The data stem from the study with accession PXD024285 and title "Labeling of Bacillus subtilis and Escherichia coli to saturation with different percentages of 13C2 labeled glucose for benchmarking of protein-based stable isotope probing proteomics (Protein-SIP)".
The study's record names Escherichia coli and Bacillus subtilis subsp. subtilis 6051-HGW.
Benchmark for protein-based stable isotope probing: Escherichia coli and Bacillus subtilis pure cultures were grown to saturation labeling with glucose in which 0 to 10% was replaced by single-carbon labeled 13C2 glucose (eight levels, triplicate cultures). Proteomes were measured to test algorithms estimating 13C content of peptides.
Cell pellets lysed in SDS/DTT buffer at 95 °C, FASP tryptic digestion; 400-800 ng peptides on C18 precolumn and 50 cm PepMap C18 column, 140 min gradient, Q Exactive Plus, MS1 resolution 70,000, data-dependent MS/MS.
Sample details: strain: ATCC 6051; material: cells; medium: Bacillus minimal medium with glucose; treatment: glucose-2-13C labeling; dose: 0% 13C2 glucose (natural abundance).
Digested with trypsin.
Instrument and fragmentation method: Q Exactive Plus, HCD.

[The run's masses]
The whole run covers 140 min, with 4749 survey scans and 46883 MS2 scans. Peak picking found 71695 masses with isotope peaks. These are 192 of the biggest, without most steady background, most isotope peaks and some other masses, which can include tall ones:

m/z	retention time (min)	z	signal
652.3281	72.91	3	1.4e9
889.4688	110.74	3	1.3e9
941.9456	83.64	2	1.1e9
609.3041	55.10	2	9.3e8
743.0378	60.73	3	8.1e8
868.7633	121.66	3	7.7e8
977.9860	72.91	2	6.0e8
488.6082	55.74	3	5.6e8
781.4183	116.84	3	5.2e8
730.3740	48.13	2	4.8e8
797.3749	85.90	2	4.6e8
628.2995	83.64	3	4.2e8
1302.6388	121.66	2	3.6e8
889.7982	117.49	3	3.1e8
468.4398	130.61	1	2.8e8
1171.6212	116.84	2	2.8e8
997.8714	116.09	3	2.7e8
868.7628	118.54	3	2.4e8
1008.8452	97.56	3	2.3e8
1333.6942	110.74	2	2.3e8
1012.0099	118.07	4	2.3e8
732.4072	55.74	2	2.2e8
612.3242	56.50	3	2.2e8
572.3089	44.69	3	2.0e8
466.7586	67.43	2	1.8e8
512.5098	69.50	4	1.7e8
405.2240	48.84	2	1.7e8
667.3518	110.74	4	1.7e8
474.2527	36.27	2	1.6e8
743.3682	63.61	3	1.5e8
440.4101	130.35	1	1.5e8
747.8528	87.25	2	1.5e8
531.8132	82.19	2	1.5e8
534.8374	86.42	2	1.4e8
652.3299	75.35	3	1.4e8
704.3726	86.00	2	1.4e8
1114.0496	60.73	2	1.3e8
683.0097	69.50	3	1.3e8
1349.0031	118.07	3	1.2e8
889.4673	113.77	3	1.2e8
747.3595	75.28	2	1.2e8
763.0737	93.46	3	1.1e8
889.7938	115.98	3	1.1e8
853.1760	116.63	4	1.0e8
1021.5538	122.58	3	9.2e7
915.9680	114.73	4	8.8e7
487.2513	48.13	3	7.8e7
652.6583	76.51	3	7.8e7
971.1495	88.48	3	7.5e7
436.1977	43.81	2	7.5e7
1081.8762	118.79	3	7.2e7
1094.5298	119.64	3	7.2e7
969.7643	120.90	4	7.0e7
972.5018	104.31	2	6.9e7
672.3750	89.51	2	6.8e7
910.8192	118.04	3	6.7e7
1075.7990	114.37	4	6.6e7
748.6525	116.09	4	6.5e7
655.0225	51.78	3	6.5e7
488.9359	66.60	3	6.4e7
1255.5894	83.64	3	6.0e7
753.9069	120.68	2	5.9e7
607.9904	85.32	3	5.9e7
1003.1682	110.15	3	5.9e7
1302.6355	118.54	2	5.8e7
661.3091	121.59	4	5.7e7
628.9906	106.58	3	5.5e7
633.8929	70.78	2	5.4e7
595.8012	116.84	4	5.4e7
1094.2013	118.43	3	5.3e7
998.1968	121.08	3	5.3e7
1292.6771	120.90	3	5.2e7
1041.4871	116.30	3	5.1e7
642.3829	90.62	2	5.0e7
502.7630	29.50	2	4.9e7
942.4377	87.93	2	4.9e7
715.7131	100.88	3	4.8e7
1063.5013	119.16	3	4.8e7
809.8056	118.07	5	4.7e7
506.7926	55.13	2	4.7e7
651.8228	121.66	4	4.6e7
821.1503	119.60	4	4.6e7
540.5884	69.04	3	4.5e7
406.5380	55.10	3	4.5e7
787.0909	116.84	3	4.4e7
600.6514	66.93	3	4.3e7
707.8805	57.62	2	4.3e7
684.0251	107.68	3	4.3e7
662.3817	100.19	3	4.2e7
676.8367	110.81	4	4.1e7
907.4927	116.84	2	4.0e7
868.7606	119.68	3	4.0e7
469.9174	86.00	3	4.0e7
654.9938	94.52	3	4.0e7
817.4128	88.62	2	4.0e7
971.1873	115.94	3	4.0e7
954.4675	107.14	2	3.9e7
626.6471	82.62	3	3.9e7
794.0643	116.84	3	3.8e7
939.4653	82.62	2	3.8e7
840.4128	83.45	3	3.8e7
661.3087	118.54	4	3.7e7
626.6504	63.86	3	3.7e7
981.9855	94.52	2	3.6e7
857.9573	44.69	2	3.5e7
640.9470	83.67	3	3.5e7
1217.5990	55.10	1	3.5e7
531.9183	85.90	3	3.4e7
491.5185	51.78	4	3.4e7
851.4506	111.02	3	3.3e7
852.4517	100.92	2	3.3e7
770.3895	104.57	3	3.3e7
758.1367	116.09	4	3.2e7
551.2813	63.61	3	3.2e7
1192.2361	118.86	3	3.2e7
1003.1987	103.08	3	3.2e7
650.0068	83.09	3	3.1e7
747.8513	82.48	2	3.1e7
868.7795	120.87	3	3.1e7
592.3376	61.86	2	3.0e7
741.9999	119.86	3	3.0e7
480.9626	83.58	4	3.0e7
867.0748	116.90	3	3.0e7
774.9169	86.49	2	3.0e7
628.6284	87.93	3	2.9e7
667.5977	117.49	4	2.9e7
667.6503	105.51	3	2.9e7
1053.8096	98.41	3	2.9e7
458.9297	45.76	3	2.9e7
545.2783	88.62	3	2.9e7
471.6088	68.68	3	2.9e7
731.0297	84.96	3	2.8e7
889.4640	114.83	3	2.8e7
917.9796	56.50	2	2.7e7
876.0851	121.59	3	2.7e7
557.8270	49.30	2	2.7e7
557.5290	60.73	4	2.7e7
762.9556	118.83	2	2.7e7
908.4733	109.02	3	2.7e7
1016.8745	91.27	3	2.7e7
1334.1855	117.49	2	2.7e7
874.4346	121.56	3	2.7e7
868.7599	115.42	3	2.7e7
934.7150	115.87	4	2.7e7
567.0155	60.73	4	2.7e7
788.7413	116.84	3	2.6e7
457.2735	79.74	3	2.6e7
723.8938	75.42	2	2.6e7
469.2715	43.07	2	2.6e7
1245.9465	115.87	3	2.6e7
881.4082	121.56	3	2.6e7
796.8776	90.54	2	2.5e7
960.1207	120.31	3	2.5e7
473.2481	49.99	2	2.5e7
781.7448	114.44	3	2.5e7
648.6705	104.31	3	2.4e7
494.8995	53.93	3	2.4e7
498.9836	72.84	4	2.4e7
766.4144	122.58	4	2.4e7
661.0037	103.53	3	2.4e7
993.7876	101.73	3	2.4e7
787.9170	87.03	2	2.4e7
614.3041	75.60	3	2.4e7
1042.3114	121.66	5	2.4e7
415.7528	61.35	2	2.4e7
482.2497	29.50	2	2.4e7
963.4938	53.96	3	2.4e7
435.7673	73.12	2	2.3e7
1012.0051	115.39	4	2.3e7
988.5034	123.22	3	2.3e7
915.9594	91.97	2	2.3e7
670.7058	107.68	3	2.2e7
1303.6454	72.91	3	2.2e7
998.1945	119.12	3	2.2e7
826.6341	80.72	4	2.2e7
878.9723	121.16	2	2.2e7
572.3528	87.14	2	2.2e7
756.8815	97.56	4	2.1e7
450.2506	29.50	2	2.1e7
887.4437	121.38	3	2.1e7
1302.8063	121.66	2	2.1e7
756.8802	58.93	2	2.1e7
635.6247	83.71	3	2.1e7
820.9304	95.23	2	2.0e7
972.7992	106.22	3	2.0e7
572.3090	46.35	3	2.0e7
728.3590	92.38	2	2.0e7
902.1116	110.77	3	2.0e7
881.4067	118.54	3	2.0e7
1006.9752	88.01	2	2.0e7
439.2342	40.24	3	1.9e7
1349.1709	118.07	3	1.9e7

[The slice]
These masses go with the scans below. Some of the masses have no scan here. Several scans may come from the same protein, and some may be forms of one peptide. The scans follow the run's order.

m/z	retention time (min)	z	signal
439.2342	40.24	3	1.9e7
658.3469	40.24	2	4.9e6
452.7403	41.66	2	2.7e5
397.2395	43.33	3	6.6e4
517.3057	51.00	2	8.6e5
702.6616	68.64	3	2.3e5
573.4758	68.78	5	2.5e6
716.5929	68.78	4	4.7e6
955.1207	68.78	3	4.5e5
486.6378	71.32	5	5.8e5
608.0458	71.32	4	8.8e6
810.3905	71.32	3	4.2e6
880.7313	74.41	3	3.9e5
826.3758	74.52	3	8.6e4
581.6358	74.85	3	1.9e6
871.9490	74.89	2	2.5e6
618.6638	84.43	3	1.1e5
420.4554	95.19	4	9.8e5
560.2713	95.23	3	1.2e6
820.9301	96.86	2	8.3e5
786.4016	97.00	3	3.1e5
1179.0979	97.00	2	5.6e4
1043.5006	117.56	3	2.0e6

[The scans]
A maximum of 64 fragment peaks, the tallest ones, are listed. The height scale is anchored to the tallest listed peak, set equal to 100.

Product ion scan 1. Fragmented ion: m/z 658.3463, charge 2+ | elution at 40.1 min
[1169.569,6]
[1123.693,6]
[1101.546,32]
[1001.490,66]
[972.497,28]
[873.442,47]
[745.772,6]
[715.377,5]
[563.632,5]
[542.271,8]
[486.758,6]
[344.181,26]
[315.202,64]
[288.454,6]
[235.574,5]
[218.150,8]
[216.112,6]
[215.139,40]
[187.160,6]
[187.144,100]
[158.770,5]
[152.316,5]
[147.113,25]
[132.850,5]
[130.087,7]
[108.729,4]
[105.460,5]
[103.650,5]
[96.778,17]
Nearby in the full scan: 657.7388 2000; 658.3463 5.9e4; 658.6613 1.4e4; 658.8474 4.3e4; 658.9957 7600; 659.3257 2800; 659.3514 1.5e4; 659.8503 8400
Fragment ions: 147.113 -> y1, 218.150 -> y2, 315.202 -> y3, 715.377 -> y6, 873.442 -> y8, 486.758 -> y9++, 1101.546 -> y10, 215.139 -> b2, 344.181 -> b3, 1001.490 -> b9, 1169.569 -> b11, 130.087 -> y1-NH3, 542.271 -> y10-H2O++, 187.144 -> a2
Assignment: TIEVSAERDPAK (confidence 99%)

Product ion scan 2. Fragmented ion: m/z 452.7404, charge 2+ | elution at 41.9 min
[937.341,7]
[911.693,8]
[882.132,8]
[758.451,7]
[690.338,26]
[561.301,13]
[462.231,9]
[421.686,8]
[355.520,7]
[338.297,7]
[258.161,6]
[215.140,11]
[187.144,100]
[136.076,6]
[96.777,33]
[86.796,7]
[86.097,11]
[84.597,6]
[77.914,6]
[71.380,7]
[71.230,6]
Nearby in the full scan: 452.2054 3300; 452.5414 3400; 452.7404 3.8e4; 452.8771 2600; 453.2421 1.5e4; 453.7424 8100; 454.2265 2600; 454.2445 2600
Relative to scan 1, the neutral mass is about 411.21 Da lighter. Recurring here: scan 1's b2. Shifted by that mass: scan 1's y8 to 462.231 (y4 here), y10 to 690.338 (y6 here).
Fragment ions: 462.231 -> y4, 561.301 -> y5, 690.338 -> y6, 215.140 -> b2, 187.144 -> a2, 86.097 -> immonium L/I
Assignment: TIEVSAER (confidence 90%)

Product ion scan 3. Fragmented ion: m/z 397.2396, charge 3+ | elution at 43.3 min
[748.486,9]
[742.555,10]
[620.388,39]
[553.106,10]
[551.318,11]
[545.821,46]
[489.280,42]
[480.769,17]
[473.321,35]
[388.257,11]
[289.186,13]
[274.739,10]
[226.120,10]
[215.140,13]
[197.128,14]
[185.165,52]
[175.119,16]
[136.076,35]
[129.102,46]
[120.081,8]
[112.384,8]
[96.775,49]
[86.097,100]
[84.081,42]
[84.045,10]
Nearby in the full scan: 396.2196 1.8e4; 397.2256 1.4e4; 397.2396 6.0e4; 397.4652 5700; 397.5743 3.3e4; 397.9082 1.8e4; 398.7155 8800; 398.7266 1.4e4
Fragment ions: 175.119 -> y1, 473.321 -> y4, 620.388 -> y5, 748.486 -> y6, 489.280 -> y8++, 545.821 -> y9++, 480.769 -> y8-NH3++, 185.165 -> a2, 84.081 -> immonium K-NH3, 86.097 -> immonium L/I, 120.081 -> immonium F
Assignment: VLNDKFGIKR (confidence 99%)

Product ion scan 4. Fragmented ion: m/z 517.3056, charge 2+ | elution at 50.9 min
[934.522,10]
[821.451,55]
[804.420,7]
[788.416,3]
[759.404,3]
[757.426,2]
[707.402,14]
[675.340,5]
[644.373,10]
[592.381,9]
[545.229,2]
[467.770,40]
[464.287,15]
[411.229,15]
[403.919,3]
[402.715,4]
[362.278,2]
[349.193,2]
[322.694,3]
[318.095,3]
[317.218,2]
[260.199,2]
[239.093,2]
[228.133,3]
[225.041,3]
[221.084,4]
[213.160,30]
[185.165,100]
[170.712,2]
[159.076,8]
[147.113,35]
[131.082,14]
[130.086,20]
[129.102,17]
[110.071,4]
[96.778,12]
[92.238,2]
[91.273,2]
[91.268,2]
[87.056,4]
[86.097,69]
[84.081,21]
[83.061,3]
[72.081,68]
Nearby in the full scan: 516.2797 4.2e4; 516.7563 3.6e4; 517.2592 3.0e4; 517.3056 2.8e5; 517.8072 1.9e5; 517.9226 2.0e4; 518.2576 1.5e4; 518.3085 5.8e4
Relative to scan 3, this peptide measures about 156.10 Da lighter. Moved by the same mass, divided by the ion's charge: that scan's y4 to 317.218 (y3 here), y5 to 464.287 (y4 here), y6 to 592.381 (y5 here), y8++ to 411.229 (y7++ here), y9++ to 467.770 (y8++ here).
Fragment ions: 147.113 -> y1, 260.199 -> y2, 317.218 -> y3, 464.287 -> y4, 592.381 -> y5, 707.402 -> y6, 821.451 -> y7, 411.229 -> y7++, 467.770 -> y8++, 213.160 -> b2, 129.102 -> y1-H2O, 130.086 -> y1-NH3, 804.420 -> y7-NH3, 402.715 -> y7-NH3++, 185.165 -> a2, 228.133 -> internal LN, 72.081 -> immonium V, 84.081 -> immonium K-NH3, 86.097 -> immonium L/I, 87.056 -> immonium N
Assignment: VLNDKFGIK (confidence 99%)

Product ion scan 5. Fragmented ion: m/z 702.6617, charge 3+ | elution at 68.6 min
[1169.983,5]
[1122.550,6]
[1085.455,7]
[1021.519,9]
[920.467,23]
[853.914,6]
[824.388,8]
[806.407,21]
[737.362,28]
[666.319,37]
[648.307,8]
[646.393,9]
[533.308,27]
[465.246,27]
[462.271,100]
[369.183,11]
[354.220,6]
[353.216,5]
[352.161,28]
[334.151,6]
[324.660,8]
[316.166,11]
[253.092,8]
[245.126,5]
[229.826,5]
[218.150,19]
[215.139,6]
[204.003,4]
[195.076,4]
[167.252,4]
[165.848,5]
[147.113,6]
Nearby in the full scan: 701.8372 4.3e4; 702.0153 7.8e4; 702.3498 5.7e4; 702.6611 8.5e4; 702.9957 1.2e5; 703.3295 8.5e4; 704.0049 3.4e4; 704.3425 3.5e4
Fragment ions: 147.113 -> y1, 218.150 -> y2, 462.271 -> y4, 533.308 -> y5, 646.393 -> y6, 920.467 -> y8, 1021.519 -> y9, 1122.550 -> y10, 253.092 -> b2, 352.161 -> b3, 465.246 -> b4, 666.319 -> b6, 737.362 -> b7, 369.183 -> b7++, 824.388 -> b8, 334.151 -> b3-H2O, 648.307 -> b6-H2O, 324.660 -> b6-H2O++, 245.126 -> internal PF, 316.166 -> internal APF
Assignment: HDVISNASC[Carbamidomethyl]TTNC[Carbamidomethyl]LAPFAK (confidence 99%)

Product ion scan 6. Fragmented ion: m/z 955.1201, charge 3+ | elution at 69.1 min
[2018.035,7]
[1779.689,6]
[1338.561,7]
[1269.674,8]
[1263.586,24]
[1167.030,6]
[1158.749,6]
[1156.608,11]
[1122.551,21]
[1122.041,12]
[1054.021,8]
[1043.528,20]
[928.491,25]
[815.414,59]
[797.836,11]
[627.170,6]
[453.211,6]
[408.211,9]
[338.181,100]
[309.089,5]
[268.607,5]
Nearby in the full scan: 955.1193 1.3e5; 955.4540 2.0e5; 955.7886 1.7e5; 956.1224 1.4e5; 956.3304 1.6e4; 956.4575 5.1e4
Fragment ions: 338.181 -> y2, 453.211 -> y3, 815.414 -> y6, 408.211 -> y6++, 928.491 -> y7, 1043.528 -> y8, 1156.608 -> y9, 1269.674 -> y10, 1122.041 -> y18++, 1338.561 -> b12, 797.836 -> b14++, 1263.586 -> b22++, 1122.551 -> y18++ 13C
Assignment: GMMTTVHSYTNDQQILDLPHKDYR (confidence 90%)

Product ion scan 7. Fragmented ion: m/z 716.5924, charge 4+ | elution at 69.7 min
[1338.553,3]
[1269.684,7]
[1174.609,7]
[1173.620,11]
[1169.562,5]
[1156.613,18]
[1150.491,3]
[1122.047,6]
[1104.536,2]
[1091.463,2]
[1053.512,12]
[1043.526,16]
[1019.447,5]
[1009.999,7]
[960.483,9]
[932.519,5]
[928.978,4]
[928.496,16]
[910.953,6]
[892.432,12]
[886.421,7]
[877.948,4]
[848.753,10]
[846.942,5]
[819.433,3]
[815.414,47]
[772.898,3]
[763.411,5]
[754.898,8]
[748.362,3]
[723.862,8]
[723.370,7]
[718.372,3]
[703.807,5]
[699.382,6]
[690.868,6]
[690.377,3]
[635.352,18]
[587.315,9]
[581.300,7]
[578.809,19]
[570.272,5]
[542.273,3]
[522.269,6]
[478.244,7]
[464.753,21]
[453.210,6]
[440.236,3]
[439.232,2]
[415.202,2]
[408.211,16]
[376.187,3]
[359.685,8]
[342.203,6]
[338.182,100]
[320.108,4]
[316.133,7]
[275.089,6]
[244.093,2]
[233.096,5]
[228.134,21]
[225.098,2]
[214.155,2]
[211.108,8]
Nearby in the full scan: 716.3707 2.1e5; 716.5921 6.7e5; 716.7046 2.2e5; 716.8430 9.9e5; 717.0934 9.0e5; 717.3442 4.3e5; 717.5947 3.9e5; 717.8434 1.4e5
The same neutral mass as scan 6, in a different charge state. Recurring here: scan 6's y3, y6, y6++, y7, y8, y9, y10 and y18++.
Fragment ions: 338.182 -> y2, 453.210 -> y3, 581.300 -> y4, 718.372 -> y5, 359.685 -> y5++, 815.414 -> y6, 408.211 -> y6++, 928.496 -> y7, 464.753 -> y7++, 1043.526 -> y8, 522.269 -> y8++, 1156.613 -> y9, 578.809 -> y9++, 1269.684 -> y10, 635.352 -> y10++, 699.382 -> y11++, 763.411 -> y12++, 877.948 -> y14++, 1009.999 -> y16++, 1053.512 -> y17++, 1122.047 -> y18++, 748.362 -> y18+++, 848.753 -> y21+++, 892.432 -> y22+++, 320.108 -> b3, 1338.553 -> b12, 690.377 -> y11-H2O++, 690.868 -> y11-NH3++, 754.898 -> y12-NH3++, 1091.463 -> b10-H2O, 225.098 -> internal HS, 233.096 -> internal MT, 244.093 -> internal DQ, 342.203 -> internal ILD, 439.232 -> internal TTVH, 478.244 -> internal PHKD
Assignment: GMMTTVHSYTNDQQILDLPHKDYR (confidence 99%)

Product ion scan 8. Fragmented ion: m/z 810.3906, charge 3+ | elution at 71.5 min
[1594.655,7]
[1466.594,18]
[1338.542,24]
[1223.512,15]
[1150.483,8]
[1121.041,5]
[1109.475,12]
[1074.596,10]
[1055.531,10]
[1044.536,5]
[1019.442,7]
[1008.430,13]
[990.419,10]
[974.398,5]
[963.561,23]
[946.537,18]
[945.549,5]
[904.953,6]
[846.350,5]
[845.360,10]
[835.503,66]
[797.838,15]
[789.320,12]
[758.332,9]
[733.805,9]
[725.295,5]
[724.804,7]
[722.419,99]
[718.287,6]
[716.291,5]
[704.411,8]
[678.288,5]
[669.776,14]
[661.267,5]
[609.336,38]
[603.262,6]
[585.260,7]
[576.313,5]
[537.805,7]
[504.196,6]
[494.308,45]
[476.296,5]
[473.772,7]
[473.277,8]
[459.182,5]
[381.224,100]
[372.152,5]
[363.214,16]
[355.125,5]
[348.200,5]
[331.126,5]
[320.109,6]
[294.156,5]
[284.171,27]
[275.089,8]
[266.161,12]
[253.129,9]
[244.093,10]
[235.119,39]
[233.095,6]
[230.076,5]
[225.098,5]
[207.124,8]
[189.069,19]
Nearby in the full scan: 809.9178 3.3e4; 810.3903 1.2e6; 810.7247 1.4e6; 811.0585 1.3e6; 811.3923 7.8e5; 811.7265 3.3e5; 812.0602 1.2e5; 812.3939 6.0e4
Compared with scan 6, this peptide measures about 434.19 Da lighter. Recurring here: that scan's b12 and b14++. Shifted by that mass: that scan's y6 to 381.224 (y3 here), y7 to 494.308 (y4 here), y8 to 609.336 (y5 here), y9 to 722.419 (y6 here), y10 to 835.503 (y7 here).
Fragment ions: 284.171 -> y2, 381.224 -> y3, 494.308 -> y4, 609.336 -> y5, 722.419 -> y6, 835.503 -> y7, 963.561 -> y8, 904.953 -> y15++, 1055.531 -> y18++, 1121.041 -> y19++, 189.069 -> b2, 320.109 -> b3, 758.332 -> b7, 845.360 -> b8, 1008.430 -> b9, 1109.475 -> b10, 1223.512 -> b11, 1338.542 -> b12, 669.776 -> b12++, 1466.594 -> b13, 733.805 -> b13++, 1594.655 -> b14, 797.838 -> b14++, 266.161 -> y2-H2O, 363.214 -> y3-H2O, 476.296 -> y4-H2O, 704.411 -> y6-H2O, 945.549 -> y8-H2O, 946.537 -> y8-NH3, 473.277 -> y8-H2O++, 473.772 -> y8-NH3++, 1074.596 -> y9-NH3, 537.805 -> y9-NH3++, 504.196 -> b5-H2O, 603.262 -> b6-H2O, 990.419 -> b9-H2O, 661.267 -> b12-NH3++, 724.804 -> b13-H2O++, 725.295 -> b13-NH3++, 789.320 -> b14-NH3++, 207.124 -> internal PH-CO, 225.098 -> internal HS, 230.076 -> internal ND, 233.095 -> internal MT, 235.119 -> internal PH, 244.093 -> internal DQ, 331.126 -> internal TND, 348.200 -> internal LPH, 372.152 -> internal DQQ, 459.182 -> internal TNDQ
Assignment: GMMTTVHSYTNDQQILDLPHK (confidence 99%)

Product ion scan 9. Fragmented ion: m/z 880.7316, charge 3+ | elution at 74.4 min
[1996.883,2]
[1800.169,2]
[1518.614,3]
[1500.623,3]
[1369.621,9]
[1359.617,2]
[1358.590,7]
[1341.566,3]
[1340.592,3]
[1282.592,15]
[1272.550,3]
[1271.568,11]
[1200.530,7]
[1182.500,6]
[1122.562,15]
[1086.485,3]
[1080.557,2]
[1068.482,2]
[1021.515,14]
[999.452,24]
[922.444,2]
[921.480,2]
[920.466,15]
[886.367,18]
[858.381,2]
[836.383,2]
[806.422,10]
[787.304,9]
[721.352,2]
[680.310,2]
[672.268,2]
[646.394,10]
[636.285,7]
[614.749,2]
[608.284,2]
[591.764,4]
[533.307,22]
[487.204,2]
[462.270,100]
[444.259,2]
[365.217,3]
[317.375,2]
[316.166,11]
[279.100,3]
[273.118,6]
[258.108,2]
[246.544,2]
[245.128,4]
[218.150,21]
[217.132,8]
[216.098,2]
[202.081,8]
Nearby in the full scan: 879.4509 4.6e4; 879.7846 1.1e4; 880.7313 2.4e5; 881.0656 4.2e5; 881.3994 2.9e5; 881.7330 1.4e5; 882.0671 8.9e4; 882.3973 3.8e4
Against scan 5, the neutral mass is about 534.21 Da heavier. Recurring here: scan 5's y2, y4, y5, y6, y8, y9 and y10. Moved by the same mass: that scan's b2 to 787.304 (b7 here), b3 to 886.367 (b8 here), b4 to 999.452 (b9 here), b6 to 1200.530 (b11 here), b7 to 1271.568 (b12 here).
Fragment ions: 218.150 -> y2, 365.217 -> y3, 462.270 -> y4, 533.307 -> y5, 646.394 -> y6, 806.422 -> y7, 920.466 -> y8, 1021.515 -> y9, 1122.562 -> y10, 1282.592 -> y11, 1369.621 -> y12, 279.100 -> b2, 672.268 -> b6, 787.304 -> b7, 886.367 -> b8, 999.452 -> b9, 1086.485 -> b10, 1200.530 -> b11, 1271.568 -> b12, 636.285 -> b12++, 1358.590 -> b13, 1518.614 -> b14, 444.259 -> y4-H2O, 1068.482 -> b10-H2O, 591.764 -> b11-H2O++, 1340.592 -> b13-H2O, 1341.566 -> b13-NH3, 1500.623 -> b14-H2O, 202.081 -> internal SN, 216.098 -> internal TN, 217.132 -> internal PF-CO, 245.128 -> internal PF, 258.108 -> internal DAA, 273.118 -> internal SNA, 316.166 -> internal APF
Assignment: YDAANHDVISNASC[Carbamidomethyl]TTNC[Carbamidomethyl]LAPFAK (confidence 99%)

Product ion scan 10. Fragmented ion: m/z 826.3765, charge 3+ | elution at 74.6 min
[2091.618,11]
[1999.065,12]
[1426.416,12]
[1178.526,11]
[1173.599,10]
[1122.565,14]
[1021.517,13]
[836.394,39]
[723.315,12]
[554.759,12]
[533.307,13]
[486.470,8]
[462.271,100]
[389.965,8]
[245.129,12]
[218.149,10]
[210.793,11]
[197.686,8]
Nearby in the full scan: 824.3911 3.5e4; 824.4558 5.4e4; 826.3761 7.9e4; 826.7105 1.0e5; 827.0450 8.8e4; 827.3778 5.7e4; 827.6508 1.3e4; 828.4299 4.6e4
Relative to scan 9, the neutral mass is about 163.07 Da lighter. Recurring here: that scan's y2, y4, y5, y9 and y10. Moved by the same mass, divided by the ion's charge: that scan's b8 to 723.315 (b7 here), b9 to 836.394 (b8 here), b12++ to 554.759 (b11++ here).
Fragment ions: 218.149 -> y2, 462.271 -> y4, 533.307 -> y5, 1021.517 -> y9, 1122.565 -> y10, 723.315 -> b7, 836.394 -> b8, 554.759 -> b11++, 1178.526 -> b12-NH3, 245.129 -> internal PF
Assignment: DAANHDVISNASC[Carbamidomethyl]TTNC[Carbamidomethyl]LAPFAK (confidence 90%)

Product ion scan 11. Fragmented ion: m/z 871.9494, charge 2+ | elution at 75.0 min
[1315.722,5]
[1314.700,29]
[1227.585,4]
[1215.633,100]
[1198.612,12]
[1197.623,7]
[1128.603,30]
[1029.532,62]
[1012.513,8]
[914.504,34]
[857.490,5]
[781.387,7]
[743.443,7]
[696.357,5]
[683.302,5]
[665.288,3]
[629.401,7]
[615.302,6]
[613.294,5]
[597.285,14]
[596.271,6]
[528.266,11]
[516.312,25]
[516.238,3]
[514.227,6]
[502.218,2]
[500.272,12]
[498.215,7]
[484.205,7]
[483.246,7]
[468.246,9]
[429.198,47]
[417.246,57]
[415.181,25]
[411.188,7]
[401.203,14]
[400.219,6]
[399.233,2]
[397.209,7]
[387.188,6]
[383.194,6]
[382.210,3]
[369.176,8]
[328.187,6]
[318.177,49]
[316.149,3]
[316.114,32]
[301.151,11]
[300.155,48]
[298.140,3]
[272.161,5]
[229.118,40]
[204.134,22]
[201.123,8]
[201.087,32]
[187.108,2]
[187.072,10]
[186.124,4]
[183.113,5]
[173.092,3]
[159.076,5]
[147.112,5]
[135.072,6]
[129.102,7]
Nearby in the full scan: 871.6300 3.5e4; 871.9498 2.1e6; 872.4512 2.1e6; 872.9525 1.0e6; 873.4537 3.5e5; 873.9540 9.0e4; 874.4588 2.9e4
Fragment ions: 147.112 -> y1, 204.134 -> y2, 318.177 -> y3, 417.246 -> y4, 516.312 -> y5, 629.401 -> y6, 743.443 -> y7, 857.490 -> y8, 914.504 -> y9, 1029.532 -> y10, 1128.603 -> y11, 1215.633 -> y12, 1314.700 -> y13, 229.118 -> b2, 300.155 -> b3, 429.198 -> b4, 528.266 -> b5, 615.302 -> b6, 1227.585 -> b12, 129.102 -> y1-H2O, 186.124 -> y2-H2O, 187.108 -> y2-NH3, 301.151 -> y3-NH3, 399.233 -> y4-H2O, 400.219 -> y4-NH3, 1012.513 -> y10-NH3, 1197.623 -> y12-H2O, 1198.612 -> y12-NH3, 411.188 -> b4-H2O, 597.285 -> b6-H2O, 696.357 -> b7-H2O, 201.123 -> a2, 272.161 -> a3, 401.203 -> a4, 500.272 -> a5, 159.076 -> internal DA-CO, 173.092 -> internal AE-CO, 187.072 -> internal DA, 201.087 -> internal AE, 298.140 -> internal EVS-H2O, 316.114 -> internal DAE, 316.149 -> internal EVS, 387.188 -> internal AEVS, 415.181 -> internal DAEV
Assignment: LDAEVSVDGNNLVVNGK (confidence 99%)

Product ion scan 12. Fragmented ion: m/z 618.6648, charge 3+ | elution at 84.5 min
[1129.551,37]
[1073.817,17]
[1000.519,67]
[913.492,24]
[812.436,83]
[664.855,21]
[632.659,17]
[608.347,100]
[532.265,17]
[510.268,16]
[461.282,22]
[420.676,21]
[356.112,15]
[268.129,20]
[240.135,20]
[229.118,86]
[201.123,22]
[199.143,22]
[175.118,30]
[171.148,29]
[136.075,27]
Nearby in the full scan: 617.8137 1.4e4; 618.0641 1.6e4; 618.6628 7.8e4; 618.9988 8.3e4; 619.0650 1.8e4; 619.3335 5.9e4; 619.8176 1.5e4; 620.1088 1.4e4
Fragment ions: 175.118 -> y1, 461.282 -> y3, 608.347 -> y4, 812.436 -> y6, 913.492 -> y7, 1000.519 -> y8, 1129.551 -> y9, 268.129 -> b3-NH3, 171.148 -> internal VV-CO, 199.143 -> internal VV, 201.123 -> internal VE-CO, 229.118 -> internal VE
Assignment: QGVEIVVESTGFFTK[Carbamidomethyl]R (confidence 40%)

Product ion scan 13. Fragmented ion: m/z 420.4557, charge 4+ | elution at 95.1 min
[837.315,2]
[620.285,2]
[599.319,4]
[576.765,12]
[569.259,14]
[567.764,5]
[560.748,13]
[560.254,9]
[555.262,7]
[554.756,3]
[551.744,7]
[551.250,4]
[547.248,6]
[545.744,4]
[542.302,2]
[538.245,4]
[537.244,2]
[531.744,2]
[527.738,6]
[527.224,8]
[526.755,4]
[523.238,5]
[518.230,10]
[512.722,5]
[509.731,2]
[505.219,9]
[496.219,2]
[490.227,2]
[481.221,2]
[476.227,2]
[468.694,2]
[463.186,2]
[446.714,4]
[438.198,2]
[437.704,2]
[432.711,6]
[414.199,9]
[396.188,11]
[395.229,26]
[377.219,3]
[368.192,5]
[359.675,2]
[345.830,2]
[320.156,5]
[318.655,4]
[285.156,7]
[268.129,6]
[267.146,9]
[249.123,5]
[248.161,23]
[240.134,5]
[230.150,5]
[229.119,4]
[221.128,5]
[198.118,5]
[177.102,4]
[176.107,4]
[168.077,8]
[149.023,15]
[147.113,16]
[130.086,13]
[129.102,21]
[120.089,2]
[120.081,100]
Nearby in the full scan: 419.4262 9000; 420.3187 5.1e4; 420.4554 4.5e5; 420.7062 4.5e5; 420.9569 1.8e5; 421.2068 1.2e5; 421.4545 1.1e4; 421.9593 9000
Fragment ions: 147.113 -> y1, 248.161 -> y2, 395.229 -> y3, 198.118 -> y3++, 542.302 -> y4, 599.319 -> y5, 576.765 -> y10++, 285.156 -> b3, 414.199 -> b4, 129.102 -> y1-H2O, 130.086 -> y1-NH3, 230.150 -> y2-H2O, 377.219 -> y3-H2O, 468.694 -> y8-H2O++, 518.230 -> y9-H2O++, 567.764 -> y10-H2O++, 168.077 -> b2-H2O, 267.146 -> b3-H2O, 268.129 -> b3-NH3, 396.188 -> b4-H2O, 221.128 -> internal FT-CO, 229.119 -> internal VE, 249.123 -> internal FT, 120.081 -> immonium F
Assignment: QGVEIVVESTGFFTK with a calcium ion in place of two protons (+37.947 Da) (unlocalised) (confidence 90%)

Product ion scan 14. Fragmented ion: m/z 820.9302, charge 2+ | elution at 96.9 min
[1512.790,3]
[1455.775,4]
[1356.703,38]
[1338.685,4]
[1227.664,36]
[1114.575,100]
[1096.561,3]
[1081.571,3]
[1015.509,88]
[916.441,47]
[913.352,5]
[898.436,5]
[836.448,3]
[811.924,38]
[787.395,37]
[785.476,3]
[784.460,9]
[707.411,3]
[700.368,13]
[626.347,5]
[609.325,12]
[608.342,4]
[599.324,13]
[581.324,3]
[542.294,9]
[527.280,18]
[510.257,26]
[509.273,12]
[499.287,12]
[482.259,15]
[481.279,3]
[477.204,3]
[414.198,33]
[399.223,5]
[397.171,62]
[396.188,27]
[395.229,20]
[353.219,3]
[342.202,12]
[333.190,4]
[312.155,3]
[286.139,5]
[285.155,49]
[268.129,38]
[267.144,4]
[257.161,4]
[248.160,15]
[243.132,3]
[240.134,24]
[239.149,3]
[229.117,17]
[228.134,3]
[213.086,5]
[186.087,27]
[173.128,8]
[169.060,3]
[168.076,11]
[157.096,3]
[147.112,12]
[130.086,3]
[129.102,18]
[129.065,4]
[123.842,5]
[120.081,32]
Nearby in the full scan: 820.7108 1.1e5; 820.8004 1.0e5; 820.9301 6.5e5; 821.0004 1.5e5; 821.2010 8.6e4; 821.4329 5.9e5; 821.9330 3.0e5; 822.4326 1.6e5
Against scan 13, the neutral mass is about 37.95 Da lighter. The peaks in common include that scan's b3, b4, y1, y2, y3, y4 and y5.
Fragment ions: 147.112 -> y1, 248.160 -> y2, 395.229 -> y3, 542.294 -> y4, 599.324 -> y5, 700.368 -> y6, 787.395 -> y7, 916.441 -> y8, 1015.509 -> y9, 1114.575 -> y10, 1227.664 -> y11, 1356.703 -> y12, 1455.775 -> y13, 1512.790 -> y14, 186.087 -> b2, 285.155 -> b3, 414.198 -> b4, 527.280 -> b5, 626.347 -> b6, 129.102 -> y1-H2O, 130.086 -> y1-NH3, 898.436 -> y8-H2O, 1096.561 -> y10-H2O, 1338.685 -> y12-H2O, 168.076 -> b2-H2O, 169.060 -> b2-NH3, 267.144 -> b3-H2O, 268.129 -> b3-NH3, 396.188 -> b4-H2O, 397.171 -> b4-NH3, 509.273 -> b5-H2O, 510.257 -> b5-NH3, 608.342 -> b6-H2O, 609.325 -> b6-NH3, 707.411 -> b7-H2O, 836.448 -> b8-H2O, 257.161 -> a3, 499.287 -> a5, 811.924 -> precursor-H2O++, 157.096 -> internal GV, 229.117 -> internal VE, 243.132 -> internal EI, 286.139 -> internal GVE, 342.202 -> internal VEI, 399.223 -> internal GVEI, 120.081 -> immonium F
Assignment: QGVEIVVESTGFFTK (confidence 99%)

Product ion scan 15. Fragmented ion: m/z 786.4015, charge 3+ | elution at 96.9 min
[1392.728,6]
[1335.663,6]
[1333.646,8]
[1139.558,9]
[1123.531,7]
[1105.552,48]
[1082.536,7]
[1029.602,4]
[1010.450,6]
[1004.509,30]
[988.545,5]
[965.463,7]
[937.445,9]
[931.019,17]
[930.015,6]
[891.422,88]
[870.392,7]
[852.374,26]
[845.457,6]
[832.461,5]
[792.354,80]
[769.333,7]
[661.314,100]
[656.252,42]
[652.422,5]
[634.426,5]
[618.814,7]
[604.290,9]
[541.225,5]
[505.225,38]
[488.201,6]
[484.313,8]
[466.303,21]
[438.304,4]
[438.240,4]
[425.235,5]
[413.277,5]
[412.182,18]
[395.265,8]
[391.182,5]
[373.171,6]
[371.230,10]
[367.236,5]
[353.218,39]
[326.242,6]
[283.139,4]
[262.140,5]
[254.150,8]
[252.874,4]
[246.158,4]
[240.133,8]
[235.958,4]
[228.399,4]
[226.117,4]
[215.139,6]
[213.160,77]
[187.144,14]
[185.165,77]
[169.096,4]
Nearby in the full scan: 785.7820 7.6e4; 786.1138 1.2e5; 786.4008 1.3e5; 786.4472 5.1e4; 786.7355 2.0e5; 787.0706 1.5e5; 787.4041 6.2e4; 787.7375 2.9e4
Fragment ions: 262.140 -> y2, 391.182 -> y3, 505.225 -> y4, 604.290 -> y5, 661.314 -> y6, 792.354 -> y7, 891.422 -> y8, 1004.509 -> y9, 1105.552 -> y10, 937.445 -> y17++, 213.160 -> b2, 326.242 -> b3, 413.277 -> b4, 484.313 -> b5, 1139.558 -> b11, 373.171 -> y3-H2O, 488.201 -> y4-NH3, 395.265 -> b4-H2O, 466.303 -> b5-H2O, 185.165 -> a2, 169.096 -> internal AP, 187.144 -> internal IT-CO, 215.139 -> internal IT, 240.133 -> internal APA, 283.139 -> internal PAN, 412.182 -> internal PANE, 541.225 -> internal PANEE, 656.252 -> internal PANEED
Assignment: VIISAPANEEDITIVMGVNEDK (confidence 99%)

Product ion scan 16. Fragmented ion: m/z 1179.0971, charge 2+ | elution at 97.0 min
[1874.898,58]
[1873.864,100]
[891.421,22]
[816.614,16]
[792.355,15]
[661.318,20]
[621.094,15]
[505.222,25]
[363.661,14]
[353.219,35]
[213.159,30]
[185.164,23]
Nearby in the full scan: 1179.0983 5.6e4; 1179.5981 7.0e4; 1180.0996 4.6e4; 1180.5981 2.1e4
Same neutral mass as scan 15, at another charge and at about the same time. The peaks in common include that scan's b2, y4, y6, y7 and y8.
Fragment ions: 505.222 -> y4, 661.318 -> y6, 792.355 -> y7, 891.421 -> y8, 1873.864 -> y17, 213.159 -> b2, 185.164 -> a2
Assignment: VIISAPANEEDITIVMGVNEDK (confidence 90%)

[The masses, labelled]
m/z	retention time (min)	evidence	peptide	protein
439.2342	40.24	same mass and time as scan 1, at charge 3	TIEVSAERDPAK	gapA
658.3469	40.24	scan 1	TIEVSAERDPAK	gapA
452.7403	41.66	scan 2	TIEVSAER	gapA
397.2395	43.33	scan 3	VLNDKFGIKR	gapA
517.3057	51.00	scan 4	VLNDKFGIK	gapA
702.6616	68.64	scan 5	HDVISNASC[Carbamidomethyl]TTNC[Carbamidomethyl]LAPFAK	gapA
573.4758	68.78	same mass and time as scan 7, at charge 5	GMMTTVHSYTNDQQILDLPHKDYR	gapA
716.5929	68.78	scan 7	GMMTTVHSYTNDQQILDLPHKDYR	gapA
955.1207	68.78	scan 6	GMMTTVHSYTNDQQILDLPHKDYR	gapA
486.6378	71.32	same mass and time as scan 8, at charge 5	GMMTTVHSYTNDQQILDLPHK	gapA
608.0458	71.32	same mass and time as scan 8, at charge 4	GMMTTVHSYTNDQQILDLPHK	gapA
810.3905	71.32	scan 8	GMMTTVHSYTNDQQILDLPHK	gapA
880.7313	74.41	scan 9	YDAANHDVISNASC[Carbamidomethyl]TTNC[Carbamidomethyl]LAPFAK	gapA
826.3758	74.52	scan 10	DAANHDVISNASC[Carbamidomethyl]TTNC[Carbamidomethyl]LAPFAK	gapA
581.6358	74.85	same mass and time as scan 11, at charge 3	LDAEVSVDGNNLVVNGK	gapA
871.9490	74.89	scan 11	LDAEVSVDGNNLVVNGK	gapA
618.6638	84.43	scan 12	QGVEIVVESTGFFTK[Carbamidomethyl]R (only a guess)	gapA, if the peptide is right
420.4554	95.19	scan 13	QGVEIVVESTGFFTK with a calcium ion in place of two protons (+37.947 Da) (unlocalised)	gapA
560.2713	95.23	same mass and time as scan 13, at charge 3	QGVEIVVESTGFFTK and a calcium ion in place of two protons (+37.947 Da), position not fixed by the fragments	gapA
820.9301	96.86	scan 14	QGVEIVVESTGFFTK	gapA
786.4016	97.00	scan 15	VIISAPANEEDITIVMGVNEDK	gapA
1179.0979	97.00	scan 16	VIISAPANEEDITIVMGVNEDK	gapA
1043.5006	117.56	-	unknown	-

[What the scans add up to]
- Scans 1, 2, 3, 4, 5, 6, 7, 8, 9, 10, 11, 13, 14, 15 and 16: 12 peptides of Glyceraldehyde-3-phosphate dehydrogenase 1 (gapA, P09124). These scans cover residues 54-82, 88-102 and 117-196 of its 335 residues. Scan 12 may belong here too.